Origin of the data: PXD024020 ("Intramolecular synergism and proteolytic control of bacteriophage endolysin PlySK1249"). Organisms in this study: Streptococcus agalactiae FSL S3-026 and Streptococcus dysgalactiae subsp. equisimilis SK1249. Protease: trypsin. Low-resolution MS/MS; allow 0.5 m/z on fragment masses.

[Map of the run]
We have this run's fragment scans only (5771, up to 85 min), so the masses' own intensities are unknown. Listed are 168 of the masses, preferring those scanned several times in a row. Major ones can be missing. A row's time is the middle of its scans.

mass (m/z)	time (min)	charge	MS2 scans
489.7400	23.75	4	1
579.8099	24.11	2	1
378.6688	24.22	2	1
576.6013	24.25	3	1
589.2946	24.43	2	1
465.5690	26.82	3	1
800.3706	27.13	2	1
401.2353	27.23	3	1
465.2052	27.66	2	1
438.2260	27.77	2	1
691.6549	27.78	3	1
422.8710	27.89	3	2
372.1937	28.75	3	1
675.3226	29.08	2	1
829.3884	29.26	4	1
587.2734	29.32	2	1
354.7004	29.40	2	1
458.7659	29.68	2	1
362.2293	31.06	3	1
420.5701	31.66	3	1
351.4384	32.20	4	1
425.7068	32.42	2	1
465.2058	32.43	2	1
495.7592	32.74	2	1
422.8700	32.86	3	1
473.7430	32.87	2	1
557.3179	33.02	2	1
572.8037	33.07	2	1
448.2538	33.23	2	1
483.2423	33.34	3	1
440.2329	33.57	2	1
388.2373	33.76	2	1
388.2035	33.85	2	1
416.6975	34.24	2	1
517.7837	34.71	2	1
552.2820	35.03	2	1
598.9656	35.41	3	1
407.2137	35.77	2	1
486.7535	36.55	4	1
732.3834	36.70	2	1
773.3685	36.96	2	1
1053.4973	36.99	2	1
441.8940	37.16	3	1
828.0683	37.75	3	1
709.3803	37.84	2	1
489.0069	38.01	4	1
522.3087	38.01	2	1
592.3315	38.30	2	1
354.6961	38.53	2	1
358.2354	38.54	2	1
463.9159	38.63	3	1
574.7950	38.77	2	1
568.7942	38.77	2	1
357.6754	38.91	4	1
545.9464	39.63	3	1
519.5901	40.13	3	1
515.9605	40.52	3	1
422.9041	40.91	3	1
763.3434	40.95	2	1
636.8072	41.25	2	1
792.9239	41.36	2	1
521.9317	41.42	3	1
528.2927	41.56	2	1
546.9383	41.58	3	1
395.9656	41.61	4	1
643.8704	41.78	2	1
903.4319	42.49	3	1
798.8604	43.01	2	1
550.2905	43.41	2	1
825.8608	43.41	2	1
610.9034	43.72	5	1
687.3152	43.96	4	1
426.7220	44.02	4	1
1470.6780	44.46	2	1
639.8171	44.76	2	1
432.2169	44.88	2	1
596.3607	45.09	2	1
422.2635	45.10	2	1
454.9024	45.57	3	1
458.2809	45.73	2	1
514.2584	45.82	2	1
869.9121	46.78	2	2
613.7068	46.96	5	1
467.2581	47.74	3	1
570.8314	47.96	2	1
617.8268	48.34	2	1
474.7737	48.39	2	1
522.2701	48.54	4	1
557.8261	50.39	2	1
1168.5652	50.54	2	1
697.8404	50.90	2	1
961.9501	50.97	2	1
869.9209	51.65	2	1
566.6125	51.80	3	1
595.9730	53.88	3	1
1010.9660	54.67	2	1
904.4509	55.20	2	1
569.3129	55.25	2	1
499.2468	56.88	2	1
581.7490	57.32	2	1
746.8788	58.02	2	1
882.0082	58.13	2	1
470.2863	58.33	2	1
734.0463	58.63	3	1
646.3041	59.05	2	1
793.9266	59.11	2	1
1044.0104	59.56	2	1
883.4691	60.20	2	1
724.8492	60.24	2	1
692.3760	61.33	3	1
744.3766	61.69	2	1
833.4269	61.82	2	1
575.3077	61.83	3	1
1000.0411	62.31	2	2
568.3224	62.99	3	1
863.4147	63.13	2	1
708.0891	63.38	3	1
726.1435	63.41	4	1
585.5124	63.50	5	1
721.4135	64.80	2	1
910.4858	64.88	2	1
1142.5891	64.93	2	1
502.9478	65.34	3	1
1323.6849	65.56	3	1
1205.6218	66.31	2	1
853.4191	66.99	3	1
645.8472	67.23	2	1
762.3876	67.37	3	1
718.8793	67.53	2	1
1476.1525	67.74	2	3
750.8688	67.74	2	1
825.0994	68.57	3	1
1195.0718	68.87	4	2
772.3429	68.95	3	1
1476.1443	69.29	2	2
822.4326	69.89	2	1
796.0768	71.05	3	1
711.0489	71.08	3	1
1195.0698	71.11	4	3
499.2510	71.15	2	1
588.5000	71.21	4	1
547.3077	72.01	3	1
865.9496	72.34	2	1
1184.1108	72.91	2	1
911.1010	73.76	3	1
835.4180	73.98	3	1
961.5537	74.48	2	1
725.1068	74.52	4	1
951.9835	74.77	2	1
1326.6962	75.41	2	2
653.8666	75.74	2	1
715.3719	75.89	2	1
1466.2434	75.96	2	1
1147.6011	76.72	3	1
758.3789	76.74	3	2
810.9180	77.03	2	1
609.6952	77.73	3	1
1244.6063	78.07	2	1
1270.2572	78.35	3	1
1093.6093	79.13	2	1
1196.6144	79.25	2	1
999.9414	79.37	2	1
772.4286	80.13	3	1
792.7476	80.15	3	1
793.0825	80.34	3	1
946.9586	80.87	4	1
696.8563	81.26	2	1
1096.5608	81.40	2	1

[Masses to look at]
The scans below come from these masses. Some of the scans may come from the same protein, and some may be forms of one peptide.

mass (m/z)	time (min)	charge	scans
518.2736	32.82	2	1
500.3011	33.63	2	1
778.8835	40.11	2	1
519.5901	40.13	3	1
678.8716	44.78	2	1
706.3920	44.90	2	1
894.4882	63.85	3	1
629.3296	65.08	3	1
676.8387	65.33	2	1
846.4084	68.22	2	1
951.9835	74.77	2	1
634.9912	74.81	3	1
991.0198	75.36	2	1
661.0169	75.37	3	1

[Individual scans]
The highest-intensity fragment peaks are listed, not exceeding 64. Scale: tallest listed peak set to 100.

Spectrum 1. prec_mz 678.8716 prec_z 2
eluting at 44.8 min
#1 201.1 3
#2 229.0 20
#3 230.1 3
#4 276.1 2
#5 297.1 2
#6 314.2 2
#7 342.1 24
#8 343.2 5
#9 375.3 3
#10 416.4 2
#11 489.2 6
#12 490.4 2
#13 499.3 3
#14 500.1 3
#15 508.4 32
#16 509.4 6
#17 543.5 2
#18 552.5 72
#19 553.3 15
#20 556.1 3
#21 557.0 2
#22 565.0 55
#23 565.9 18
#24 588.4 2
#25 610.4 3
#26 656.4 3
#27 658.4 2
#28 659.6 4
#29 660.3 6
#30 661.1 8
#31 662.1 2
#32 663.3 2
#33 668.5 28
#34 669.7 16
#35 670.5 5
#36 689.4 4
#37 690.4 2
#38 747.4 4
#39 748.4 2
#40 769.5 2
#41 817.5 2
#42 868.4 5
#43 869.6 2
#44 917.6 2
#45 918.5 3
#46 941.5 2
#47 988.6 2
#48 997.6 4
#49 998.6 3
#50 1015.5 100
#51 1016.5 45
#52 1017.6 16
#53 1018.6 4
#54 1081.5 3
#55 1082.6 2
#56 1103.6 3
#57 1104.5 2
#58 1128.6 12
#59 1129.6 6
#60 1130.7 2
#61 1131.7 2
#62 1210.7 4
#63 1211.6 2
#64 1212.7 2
What it could be:
  VEIPTQTVNVEK (near certain)
Protein: Transcription termination/antitermination protein NusG (nusG, R4ZAI3)
Fragment annotation:
  201.1 a2
  229.0 b2
  276.1 y2
  314.2 a3
  342.1 b3
  375.3 y3
  489.2 y4
  490.4 y4 iso1
  508.4 y9++
  565.0 y10++
  668.5 b6
  669.7 b6 iso1
  689.4 y6
  690.4 y6 iso1
  817.5 y7
  868.4 b8
  869.6 b8 iso1
  918.5 y8
  997.6 y9-H2O
  1015.5 y9
  1016.5 y9 iso1
  1081.5 b10
  1082.6 b10 iso1
  1128.6 y10
  1129.6 y10 iso1
  1210.7 b11
  1211.6 b11 iso1

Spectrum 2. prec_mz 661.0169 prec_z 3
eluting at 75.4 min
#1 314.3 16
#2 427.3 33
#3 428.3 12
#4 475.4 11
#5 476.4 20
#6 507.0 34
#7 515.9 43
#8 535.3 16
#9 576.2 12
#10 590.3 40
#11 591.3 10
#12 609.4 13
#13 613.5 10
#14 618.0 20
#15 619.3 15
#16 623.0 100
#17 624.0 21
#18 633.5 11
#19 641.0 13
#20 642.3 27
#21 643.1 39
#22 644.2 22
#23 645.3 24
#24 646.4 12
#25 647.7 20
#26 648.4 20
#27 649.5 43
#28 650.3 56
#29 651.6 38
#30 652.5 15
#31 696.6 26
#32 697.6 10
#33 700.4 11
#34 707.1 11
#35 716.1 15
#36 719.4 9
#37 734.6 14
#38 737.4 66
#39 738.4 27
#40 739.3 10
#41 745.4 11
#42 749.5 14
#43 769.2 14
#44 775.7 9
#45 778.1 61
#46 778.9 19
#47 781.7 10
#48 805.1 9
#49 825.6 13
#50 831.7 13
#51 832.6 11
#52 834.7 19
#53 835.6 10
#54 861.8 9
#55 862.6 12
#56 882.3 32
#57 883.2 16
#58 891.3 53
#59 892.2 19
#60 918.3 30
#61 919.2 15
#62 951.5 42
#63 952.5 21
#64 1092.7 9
What it could be:
  SILISMGQTVDVFDTNIK (near certain)
Protein: Transcription termination/antitermination protein NusG (nusG, R4ZAI3)
Fragment annotation:
  314.3 b3
  427.3 b4
  428.3 b4 iso1
  475.4 y4
  476.4 y8++
  507.0 b10-H2O++
  515.9 b10++
  590.3 y5
  591.3 y5 iso1
  623.0 b12++
  645.3 b6
  646.4 b6 iso1
  696.6 b13++
  734.6 y13++
  737.4 y6
  738.4 y6 iso1
  778.1 y14++
  834.7 y15++
  891.3 y16++
  951.5 y8
  952.5 y8 iso1

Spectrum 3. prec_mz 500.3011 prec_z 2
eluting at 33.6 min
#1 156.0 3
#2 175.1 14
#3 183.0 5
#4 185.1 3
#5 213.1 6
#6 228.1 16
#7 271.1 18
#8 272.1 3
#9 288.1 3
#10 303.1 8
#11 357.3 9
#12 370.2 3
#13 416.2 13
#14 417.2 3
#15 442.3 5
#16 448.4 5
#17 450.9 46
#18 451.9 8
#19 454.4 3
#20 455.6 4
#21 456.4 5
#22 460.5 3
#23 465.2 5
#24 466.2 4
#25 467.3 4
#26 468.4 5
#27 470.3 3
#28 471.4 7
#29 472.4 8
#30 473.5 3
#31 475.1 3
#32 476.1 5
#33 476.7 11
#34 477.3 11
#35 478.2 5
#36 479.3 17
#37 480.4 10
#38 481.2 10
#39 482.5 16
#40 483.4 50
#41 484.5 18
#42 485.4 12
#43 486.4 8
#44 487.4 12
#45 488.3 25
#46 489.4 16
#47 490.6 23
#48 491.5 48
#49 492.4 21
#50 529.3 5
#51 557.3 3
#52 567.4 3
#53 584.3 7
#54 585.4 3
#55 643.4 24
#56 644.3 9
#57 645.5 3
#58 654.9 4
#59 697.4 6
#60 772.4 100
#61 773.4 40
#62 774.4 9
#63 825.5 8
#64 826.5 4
What it could be:
  VKENLLQR (near certain)
Protein: Transcription termination/antitermination protein NusG (nusG, R4ZAI3)
Fragment annotation:
  175.1 y1
  228.1 b2
  303.1 y2
  357.3 b3
  416.2 y3
  417.2 y3 iso1
  450.9 y7++
  471.4 b4
  491.5 precursor-H2O++
  529.3 y4
  584.3 b5
  585.4 b5 iso1
  643.4 y5
  644.3 y5 iso1
  697.4 b6
  772.4 y6
  773.4 y6 iso1
  825.5 b7
  826.5 b7 iso1

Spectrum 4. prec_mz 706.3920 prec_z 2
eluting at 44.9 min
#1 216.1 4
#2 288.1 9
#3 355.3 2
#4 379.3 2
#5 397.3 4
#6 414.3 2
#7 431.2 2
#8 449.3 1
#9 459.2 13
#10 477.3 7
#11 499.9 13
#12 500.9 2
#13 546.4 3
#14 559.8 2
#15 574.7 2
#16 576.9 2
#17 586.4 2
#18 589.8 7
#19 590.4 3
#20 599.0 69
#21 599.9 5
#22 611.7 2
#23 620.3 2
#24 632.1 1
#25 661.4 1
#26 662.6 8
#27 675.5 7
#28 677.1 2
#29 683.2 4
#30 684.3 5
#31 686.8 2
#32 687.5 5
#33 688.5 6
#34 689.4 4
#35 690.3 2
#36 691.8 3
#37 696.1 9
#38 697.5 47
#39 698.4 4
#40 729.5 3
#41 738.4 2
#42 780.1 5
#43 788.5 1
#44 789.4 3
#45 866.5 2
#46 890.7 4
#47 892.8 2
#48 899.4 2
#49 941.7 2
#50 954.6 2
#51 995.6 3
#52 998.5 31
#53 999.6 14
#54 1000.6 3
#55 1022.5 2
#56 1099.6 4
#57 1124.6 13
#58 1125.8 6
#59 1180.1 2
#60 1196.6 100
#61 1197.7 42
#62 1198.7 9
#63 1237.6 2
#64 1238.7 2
What it could be:
  SKPTPLLEEEIR (near certain)
Protein: Transcription termination/antitermination protein NusG (nusG, R4ZAI3)
Fragment annotation:
  216.1 b2
  288.1 y2
  397.3 b4-NH3
  414.3 b4
  499.9 y8++
  546.4 y4
  599.0 y10++
  675.5 y5
  697.5 precursor-H2O++
  866.5 b8
  995.6 b9
  998.5 y8
  999.6 y8 iso1
  1099.6 y9
  1124.6 b10
  1125.8 b10 iso1
  1196.6 y10
  1197.7 y10 iso1

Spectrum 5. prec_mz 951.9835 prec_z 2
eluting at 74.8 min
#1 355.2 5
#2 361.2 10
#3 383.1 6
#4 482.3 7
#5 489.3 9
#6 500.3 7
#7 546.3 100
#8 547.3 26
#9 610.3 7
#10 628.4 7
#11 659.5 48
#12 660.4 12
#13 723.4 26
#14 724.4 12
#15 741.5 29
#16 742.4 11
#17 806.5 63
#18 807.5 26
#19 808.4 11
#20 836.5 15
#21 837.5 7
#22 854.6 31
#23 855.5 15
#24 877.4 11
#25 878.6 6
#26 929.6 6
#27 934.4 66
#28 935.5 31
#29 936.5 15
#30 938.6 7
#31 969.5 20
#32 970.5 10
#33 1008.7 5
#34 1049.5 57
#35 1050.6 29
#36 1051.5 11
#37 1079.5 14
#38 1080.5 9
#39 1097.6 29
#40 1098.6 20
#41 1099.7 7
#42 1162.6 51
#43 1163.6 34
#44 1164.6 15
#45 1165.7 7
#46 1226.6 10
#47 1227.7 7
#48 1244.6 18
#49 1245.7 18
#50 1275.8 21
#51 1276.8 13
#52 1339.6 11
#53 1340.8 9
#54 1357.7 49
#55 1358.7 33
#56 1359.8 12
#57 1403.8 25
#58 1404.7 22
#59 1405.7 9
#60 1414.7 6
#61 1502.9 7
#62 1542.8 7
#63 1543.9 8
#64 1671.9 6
What it could be:
  EGDVVQIIDGAFIGQEGR (near certain)
Protein: Transcription termination/antitermination protein NusG (nusG, R4ZAI3)
Fragment annotation:
  361.2 y3
  383.1 b4-H2O
  482.3 b5-H2O
  489.3 y4
  500.3 b5
  546.3 y5
  547.3 y5 iso1
  610.3 b6-H2O
  628.4 b6
  659.5 y6
  660.4 y6 iso1
  723.4 b7-H2O
  741.5 b7
  742.4 b7 iso1
  806.5 y7
  807.5 y7 iso1
  836.5 b8-H2O
  854.6 b8
  855.5 b8 iso1
  877.4 y8
  878.6 y8 iso1
  934.4 y9
  935.5 y9 iso1
  969.5 b9
  970.5 b9 iso1
  1049.5 y10
  1050.6 y10 iso1
  1079.5 b11-H2O
  1080.5 b11-H2O iso1
  1097.6 b11
  1098.6 b11 iso1
  1162.6 y11
  1163.6 y11 iso1
  1226.6 b12-H2O
  1244.6 b12
  1245.7 b12 iso1
  1275.8 y12
  1276.8 y12 iso1
  1357.7 b13
  1358.7 b13 iso1
  1403.8 y13
  1404.7 y13 iso1
  1414.7 b14
  1502.9 y14
  1542.8 b15
  1543.9 b15 iso1
  1671.9 b16

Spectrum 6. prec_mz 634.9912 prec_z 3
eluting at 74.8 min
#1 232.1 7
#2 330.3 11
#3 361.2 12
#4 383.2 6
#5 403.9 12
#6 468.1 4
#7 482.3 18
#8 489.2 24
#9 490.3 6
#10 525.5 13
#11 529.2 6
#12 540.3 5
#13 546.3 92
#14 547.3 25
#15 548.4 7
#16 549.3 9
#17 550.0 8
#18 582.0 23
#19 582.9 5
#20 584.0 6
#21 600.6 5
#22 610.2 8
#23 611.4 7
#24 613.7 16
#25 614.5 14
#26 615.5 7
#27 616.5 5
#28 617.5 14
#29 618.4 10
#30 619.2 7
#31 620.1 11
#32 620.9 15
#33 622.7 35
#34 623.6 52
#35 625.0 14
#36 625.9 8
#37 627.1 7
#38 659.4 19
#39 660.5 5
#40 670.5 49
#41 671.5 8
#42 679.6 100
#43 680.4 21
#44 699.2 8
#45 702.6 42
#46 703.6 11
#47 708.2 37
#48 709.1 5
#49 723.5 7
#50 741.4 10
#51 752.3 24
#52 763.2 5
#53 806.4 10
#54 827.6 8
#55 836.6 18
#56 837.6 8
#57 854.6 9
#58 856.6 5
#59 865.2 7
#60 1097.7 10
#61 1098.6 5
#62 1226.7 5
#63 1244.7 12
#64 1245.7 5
Same neutral mass as scan 5, in a different charge state and at about the same time. Shared peaks include that scan's b8, b11, b12, y3, y4, y5, y6 and y7.
What it could be:
  EGDVVQIIDGAFIGQEGR (near certain)
Protein: Transcription termination/antitermination protein NusG (nusG, R4ZAI3)
Fragment annotation:
  232.1 y2
  330.3 y6++
  361.2 y3
  383.2 b4-H2O
  403.9 y7++
  482.3 b5-H2O
  489.2 y4
  490.3 y4 iso1
  525.5 y10++
  529.2 y5-NH3
  540.3 b11-H2O++
  546.3 y5
  547.3 y5 iso1
  549.3 b11++
  582.0 y11++
  622.7 b12++
  659.4 y6
  660.5 y6 iso1
  670.5 b13-H2O++
  679.6 b13++
  702.6 y13++
  708.2 b14++
  723.5 b7-H2O
  741.4 b7
  752.3 y14++
  763.2 b15-H2O++
  806.4 y7
  827.6 b16-H2O++
  836.6 b16++
  854.6 b8
  865.2 b17++
  1097.7 b11
  1098.6 b11 iso1
  1226.7 b12-H2O
  1244.7 b12
  1245.7 b12 iso1

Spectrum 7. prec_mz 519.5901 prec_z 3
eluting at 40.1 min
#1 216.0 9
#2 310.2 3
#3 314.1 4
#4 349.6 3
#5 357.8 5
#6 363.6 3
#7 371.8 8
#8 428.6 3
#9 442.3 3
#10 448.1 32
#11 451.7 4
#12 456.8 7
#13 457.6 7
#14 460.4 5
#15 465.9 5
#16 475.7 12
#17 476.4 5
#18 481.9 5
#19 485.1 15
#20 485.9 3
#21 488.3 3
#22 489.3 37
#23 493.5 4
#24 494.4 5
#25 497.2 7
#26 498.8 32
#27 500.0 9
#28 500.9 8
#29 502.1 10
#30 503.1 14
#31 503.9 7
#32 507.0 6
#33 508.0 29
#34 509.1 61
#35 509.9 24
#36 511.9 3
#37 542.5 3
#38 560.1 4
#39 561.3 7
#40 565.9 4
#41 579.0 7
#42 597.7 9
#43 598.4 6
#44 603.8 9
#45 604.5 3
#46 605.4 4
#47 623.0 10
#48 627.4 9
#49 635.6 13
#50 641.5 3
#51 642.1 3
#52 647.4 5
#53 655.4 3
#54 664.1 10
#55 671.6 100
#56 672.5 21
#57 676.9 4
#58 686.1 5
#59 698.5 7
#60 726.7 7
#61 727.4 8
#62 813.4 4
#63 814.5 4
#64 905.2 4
What it could be:
  NTPNVTGFVGSHGNR (very likely)
Protein: Transcription termination/antitermination protein NusG (nusG, R4ZAI3)
Fragment annotation:
  216.0 b2
  448.1 y13+++
  565.9 y11++
  623.0 y12++
  627.4 y6 or b6
  671.6 y13++

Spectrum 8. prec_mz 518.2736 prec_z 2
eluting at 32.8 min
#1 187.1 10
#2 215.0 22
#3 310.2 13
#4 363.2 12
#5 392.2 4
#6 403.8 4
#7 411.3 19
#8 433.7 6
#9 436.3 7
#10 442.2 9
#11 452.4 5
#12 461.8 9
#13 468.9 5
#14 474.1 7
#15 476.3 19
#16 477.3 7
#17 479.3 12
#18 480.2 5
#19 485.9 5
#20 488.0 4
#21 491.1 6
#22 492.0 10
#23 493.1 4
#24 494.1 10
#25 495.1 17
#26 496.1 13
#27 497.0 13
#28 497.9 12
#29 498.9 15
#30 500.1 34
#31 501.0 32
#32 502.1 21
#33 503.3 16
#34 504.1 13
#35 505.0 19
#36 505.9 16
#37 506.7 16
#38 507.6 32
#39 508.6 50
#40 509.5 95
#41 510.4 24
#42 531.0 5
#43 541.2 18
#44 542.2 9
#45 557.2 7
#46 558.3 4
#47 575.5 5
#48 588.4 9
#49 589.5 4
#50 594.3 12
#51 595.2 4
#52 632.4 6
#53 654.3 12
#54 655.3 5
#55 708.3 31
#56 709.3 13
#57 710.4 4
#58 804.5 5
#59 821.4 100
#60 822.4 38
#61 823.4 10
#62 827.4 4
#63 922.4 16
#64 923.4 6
What it could be: not identified

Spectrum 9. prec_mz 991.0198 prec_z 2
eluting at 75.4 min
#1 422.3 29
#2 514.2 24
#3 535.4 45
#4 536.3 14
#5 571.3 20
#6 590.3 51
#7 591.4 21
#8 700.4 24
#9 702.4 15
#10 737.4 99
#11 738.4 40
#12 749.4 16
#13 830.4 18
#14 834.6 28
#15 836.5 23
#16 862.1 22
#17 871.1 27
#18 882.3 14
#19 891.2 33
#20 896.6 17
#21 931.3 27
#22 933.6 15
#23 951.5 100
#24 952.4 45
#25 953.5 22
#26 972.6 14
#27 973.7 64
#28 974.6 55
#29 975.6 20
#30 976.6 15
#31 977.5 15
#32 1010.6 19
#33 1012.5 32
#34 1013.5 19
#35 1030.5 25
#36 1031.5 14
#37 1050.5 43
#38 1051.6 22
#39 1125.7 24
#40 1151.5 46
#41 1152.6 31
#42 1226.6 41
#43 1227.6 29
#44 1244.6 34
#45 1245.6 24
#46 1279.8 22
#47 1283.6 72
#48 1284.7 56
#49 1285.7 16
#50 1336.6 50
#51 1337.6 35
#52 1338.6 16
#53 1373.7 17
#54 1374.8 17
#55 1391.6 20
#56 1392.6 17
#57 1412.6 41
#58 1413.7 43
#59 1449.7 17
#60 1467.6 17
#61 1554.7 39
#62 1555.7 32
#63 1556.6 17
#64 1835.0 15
Same neutral mass as scan 2, at another charge and at about the same time. Recurring here: scan 2's y5, y6, y8, y15++ and y16++.
What it could be:
  SILISMGQTVDVFDTNIK (near certain)
Protein: Transcription termination/antitermination protein NusG (nusG, R4ZAI3)
Fragment annotation:
  514.2 b5
  590.3 y5
  591.4 y5 iso1
  702.4 b7
  737.4 y6
  738.4 y6 iso1
  830.4 b8
  834.6 y15++
  836.5 y7
  891.2 y16++
  931.3 b9
  951.5 y8
  952.4 y8 iso1
  1012.5 b10-H2O
  1030.5 b10
  1031.5 b10 iso1
  1050.5 y9
  1051.6 y9 iso1
  1151.5 y10
  1152.6 y10 iso1
  1226.6 b12-H2O
  1244.6 b12
  1245.6 b12 iso1
  1336.6 y12
  1337.6 y12 iso1
  1373.7 b13-H2O
  1374.8 b13-H2O iso1
  1391.6 b13
  1392.6 b13 iso1
  1449.7 y13-H2O
  1467.6 y13
  1554.7 y14
  1555.7 y14 iso1
  1835.0 b17

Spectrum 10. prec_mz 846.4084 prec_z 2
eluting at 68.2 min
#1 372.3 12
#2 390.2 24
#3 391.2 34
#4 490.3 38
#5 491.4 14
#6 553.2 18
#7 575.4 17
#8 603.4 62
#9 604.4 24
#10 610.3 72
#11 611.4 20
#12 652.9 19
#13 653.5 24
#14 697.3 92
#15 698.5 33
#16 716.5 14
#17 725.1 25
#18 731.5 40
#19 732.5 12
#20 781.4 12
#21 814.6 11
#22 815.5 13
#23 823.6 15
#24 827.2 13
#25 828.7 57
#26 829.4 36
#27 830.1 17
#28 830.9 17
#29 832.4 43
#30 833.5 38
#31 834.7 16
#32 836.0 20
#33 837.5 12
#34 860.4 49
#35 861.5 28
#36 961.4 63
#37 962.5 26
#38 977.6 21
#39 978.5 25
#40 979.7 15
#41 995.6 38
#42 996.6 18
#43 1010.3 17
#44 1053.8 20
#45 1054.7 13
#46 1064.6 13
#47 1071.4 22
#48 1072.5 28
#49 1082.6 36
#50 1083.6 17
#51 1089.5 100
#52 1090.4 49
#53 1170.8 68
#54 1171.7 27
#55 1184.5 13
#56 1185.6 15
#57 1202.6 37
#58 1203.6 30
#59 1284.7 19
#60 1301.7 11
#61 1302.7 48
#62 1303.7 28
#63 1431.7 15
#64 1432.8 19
What it could be:
  GWFVLQTYSGYENK (near certain)
Protein: Transcription termination/antitermination protein NusG (nusG, R4ZAI3)
Fragment annotation:
  372.3 y3-H2O
  390.2 y3
  391.2 b3
  490.3 b4
  491.4 b4 iso1
  553.2 y4
  575.4 a5
  603.4 b5
  604.4 b5 iso1
  610.3 y5
  611.4 y5 iso1
  697.3 y6
  698.5 y6 iso1
  725.1 y12++
  731.5 b6
  732.5 b6 iso1
  814.6 b7-H2O
  815.5 b7-NH3
  832.4 b7
  837.5 precursor-H2O++
  860.4 y7
  861.5 y7 iso1
  961.4 y8
  962.5 y8 iso1
  977.6 b8-H2O
  978.5 b8-NH3
  979.7 b8-NH3 iso1
  995.6 b8
  996.6 b8 iso1
  1072.5 y9-NH3
  1082.6 b9
  1083.6 b9 iso1
  1089.5 y9
  1090.4 y9 iso1
  1184.5 y10-H2O
  1185.6 y10-NH3
  1202.6 y10
  1203.6 y10 iso1
  1284.7 b11-H2O or y11-NH3
  1301.7 y11
  1302.7 b11
  1303.7 b11 iso1
  1431.7 b12

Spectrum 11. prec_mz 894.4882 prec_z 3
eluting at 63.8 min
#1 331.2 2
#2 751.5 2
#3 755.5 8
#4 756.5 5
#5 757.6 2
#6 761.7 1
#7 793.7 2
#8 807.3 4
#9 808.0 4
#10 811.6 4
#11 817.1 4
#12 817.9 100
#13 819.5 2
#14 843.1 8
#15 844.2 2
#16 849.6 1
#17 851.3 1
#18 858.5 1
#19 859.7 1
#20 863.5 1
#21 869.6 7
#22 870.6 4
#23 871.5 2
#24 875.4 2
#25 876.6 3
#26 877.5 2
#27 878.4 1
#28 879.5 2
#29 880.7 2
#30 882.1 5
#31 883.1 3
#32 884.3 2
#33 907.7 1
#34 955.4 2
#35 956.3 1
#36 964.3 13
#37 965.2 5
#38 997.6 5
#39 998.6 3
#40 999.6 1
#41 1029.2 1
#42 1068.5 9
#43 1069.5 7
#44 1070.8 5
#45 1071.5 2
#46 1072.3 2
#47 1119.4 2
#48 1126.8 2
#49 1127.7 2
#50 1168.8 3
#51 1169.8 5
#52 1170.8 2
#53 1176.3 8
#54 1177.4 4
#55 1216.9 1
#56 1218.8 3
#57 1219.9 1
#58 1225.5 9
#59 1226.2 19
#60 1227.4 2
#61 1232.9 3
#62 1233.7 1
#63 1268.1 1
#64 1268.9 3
What it could be:
  VEAVDLEKPVAEGYLAQNPDLVLAK (near certain)
Protein: Amino acid ABC transporter substrate-binding protein (WA04_01655, A0A837L2S2)
Fragment annotation:
  755.5 y7
  807.3 b15++
  843.1 b16++
  869.6 y8
  870.6 y8 iso1
  964.3 b18++
  997.6 y9
  998.6 y9 iso1
  1068.5 y10
  1069.5 y10 iso1
  1126.8 b21++
  1176.3 b22++
  1232.9 b23++

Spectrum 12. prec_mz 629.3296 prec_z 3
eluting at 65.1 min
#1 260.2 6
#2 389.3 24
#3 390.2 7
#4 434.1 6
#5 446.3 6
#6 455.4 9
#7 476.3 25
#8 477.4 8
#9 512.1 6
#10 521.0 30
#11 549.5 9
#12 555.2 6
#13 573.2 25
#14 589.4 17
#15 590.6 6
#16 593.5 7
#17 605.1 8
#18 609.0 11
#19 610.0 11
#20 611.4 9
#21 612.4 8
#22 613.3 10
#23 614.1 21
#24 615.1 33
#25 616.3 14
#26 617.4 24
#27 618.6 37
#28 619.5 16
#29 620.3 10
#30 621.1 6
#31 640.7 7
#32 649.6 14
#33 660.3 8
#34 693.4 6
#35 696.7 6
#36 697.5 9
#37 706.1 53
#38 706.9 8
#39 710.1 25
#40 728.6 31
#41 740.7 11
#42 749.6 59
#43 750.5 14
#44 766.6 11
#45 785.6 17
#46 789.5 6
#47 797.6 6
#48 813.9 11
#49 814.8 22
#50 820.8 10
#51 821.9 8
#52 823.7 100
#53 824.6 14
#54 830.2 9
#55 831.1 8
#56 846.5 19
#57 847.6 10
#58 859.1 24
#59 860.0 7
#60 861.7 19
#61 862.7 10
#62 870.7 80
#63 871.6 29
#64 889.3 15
What it could be:
  NSHVVSLTAMGEAISELK (near certain)
Protein: Amino acid ABC transporter substrate-binding protein (WA04_01655, A0A837L2S2)
Fragment annotation:
  260.2 y2
  389.3 y3
  390.2 y3 iso1
  446.3 b9-H2O++
  455.4 b9++
  476.3 y4
  477.4 y4 iso1
  521.0 b10++
  549.5 b11++
  589.4 y5
  590.6 y5 iso1
  614.1 b12++
  649.6 b13++
  660.3 y6
  706.1 b14++
  749.6 b15++
  789.5 y7
  813.9 b16++
  846.5 y8
  847.6 y8 iso1
  870.7 b17++

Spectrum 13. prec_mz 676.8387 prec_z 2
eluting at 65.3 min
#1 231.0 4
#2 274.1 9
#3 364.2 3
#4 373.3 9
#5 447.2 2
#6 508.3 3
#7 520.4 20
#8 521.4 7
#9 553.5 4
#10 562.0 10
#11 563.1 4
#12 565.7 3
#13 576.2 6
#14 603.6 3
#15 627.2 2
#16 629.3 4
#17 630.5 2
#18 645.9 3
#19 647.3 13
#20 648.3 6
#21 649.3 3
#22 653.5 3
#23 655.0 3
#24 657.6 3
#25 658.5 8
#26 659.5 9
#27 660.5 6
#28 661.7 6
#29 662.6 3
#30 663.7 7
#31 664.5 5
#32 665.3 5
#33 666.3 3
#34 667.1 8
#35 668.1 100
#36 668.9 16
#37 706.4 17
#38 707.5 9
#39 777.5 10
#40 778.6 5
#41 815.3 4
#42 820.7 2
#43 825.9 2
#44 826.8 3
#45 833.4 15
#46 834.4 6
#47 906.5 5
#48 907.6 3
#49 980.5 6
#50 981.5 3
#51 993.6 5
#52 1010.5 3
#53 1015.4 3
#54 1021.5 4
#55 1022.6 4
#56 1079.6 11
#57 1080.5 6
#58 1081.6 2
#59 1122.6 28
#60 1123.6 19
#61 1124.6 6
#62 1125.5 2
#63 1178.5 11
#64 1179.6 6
What it could be:
  VMTDEAWFVVR (near certain)
Protein: Transcription termination/antitermination protein NusG (nusG, R4ZAI3)
Fragment annotation:
  274.1 y2
  373.3 y3
  447.2 b4
  520.4 y4
  521.4 y4 iso1
  562.0 y9++
  576.2 b5
  629.3 b6-H2O
  647.3 b6
  648.3 b6 iso1
  668.1 precursor-H2O++
  706.4 y5
  707.5 y5 iso1
  777.5 y6
  778.6 y6 iso1
  815.3 b7-H2O
  833.4 b7
  834.4 b7 iso1
  906.5 y7
  907.6 y7 iso1
  980.5 b8
  981.5 b8 iso1
  1021.5 y8
  1079.6 b9
  1080.5 b9 iso1
  1122.6 y9
  1123.6 y9 iso1
  1178.5 b10
  1179.6 b10 iso1

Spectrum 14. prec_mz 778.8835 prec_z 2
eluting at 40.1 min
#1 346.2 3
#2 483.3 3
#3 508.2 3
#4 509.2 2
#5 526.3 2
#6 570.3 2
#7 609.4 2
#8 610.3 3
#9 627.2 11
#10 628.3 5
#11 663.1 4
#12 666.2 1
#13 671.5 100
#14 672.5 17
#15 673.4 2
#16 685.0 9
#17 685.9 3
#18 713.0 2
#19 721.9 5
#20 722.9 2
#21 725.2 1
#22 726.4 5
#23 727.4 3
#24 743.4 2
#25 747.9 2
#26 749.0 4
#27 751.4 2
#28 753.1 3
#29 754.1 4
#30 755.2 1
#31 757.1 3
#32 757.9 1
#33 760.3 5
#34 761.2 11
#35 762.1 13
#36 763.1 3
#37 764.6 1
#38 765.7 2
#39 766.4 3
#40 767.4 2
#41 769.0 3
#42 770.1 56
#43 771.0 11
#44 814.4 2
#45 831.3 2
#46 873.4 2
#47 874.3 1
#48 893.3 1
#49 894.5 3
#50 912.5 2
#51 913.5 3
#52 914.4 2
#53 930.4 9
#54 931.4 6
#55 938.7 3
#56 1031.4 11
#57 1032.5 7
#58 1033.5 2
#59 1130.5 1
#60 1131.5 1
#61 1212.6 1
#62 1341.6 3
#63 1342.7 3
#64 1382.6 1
What it could be:
  NTPNVTGFVGSHGNR (near certain)
Protein: Transcription termination/antitermination protein NusG (nusG, R4ZAI3)
Fragment annotation:
  346.2 y3
  483.3 y4
  508.2 b5-H2O
  526.3 b5
  610.3 b6-NH3
  627.2 y6 or b6
  671.5 y13++
  721.9 y14++
  726.4 y7
  727.4 y7 iso1
  770.1 precursor-H2O++
  831.3 b8
  873.4 y8
  874.3 y8 iso1
  930.4 y9
  931.4 y9 iso1
  1031.4 y10
  1032.5 y10 iso1
  1341.6 y13
  1342.7 y13 iso1
  1382.6 b14

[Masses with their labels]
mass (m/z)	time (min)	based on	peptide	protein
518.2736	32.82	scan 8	unknown	-
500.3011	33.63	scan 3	VKENLLQR	nusG
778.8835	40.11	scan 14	NTPNVTGFVGSHGNR	nusG
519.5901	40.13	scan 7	NTPNVTGFVGSHGNR	nusG
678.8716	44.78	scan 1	VEIPTQTVNVEK	nusG
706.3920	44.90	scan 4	SKPTPLLEEEIR	nusG
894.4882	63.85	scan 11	VEAVDLEKPVAEGYLAQNPDLVLAK	Amino acid ABC transporter substrate-binding protein (A0A837L2S2)
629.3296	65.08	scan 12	NSHVVSLTAMGEAISELK	Amino acid ABC transporter substrate-binding protein (A0A837L2S2)
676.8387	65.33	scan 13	VMTDEAWFVVR	nusG
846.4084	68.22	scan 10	GWFVLQTYSGYENK	nusG
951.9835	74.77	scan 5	EGDVVQIIDGAFIGQEGR	nusG
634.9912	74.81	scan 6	EGDVVQIIDGAFIGQEGR	nusG
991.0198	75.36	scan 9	SILISMGQTVDVFDTNIK	nusG
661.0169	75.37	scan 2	SILISMGQTVDVFDTNIK	nusG

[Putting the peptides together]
- Scans 1, 2, 3, 4, 5, 6, 7, 9, 10, 13 and 14: 8 peptides of Transcription termination/antitermination protein NusG (nusG, R4ZAI3). These scans cover residues 8-29, 42-53 and 74-147 of its 179 residues.
- Scans 11 and 12: 2 peptides of Amino acid ABC transporter substrate-binding protein (WA04_01655, A0A837L2S2). These scans cover residues 168-185 and 189-213 of its 268 residues.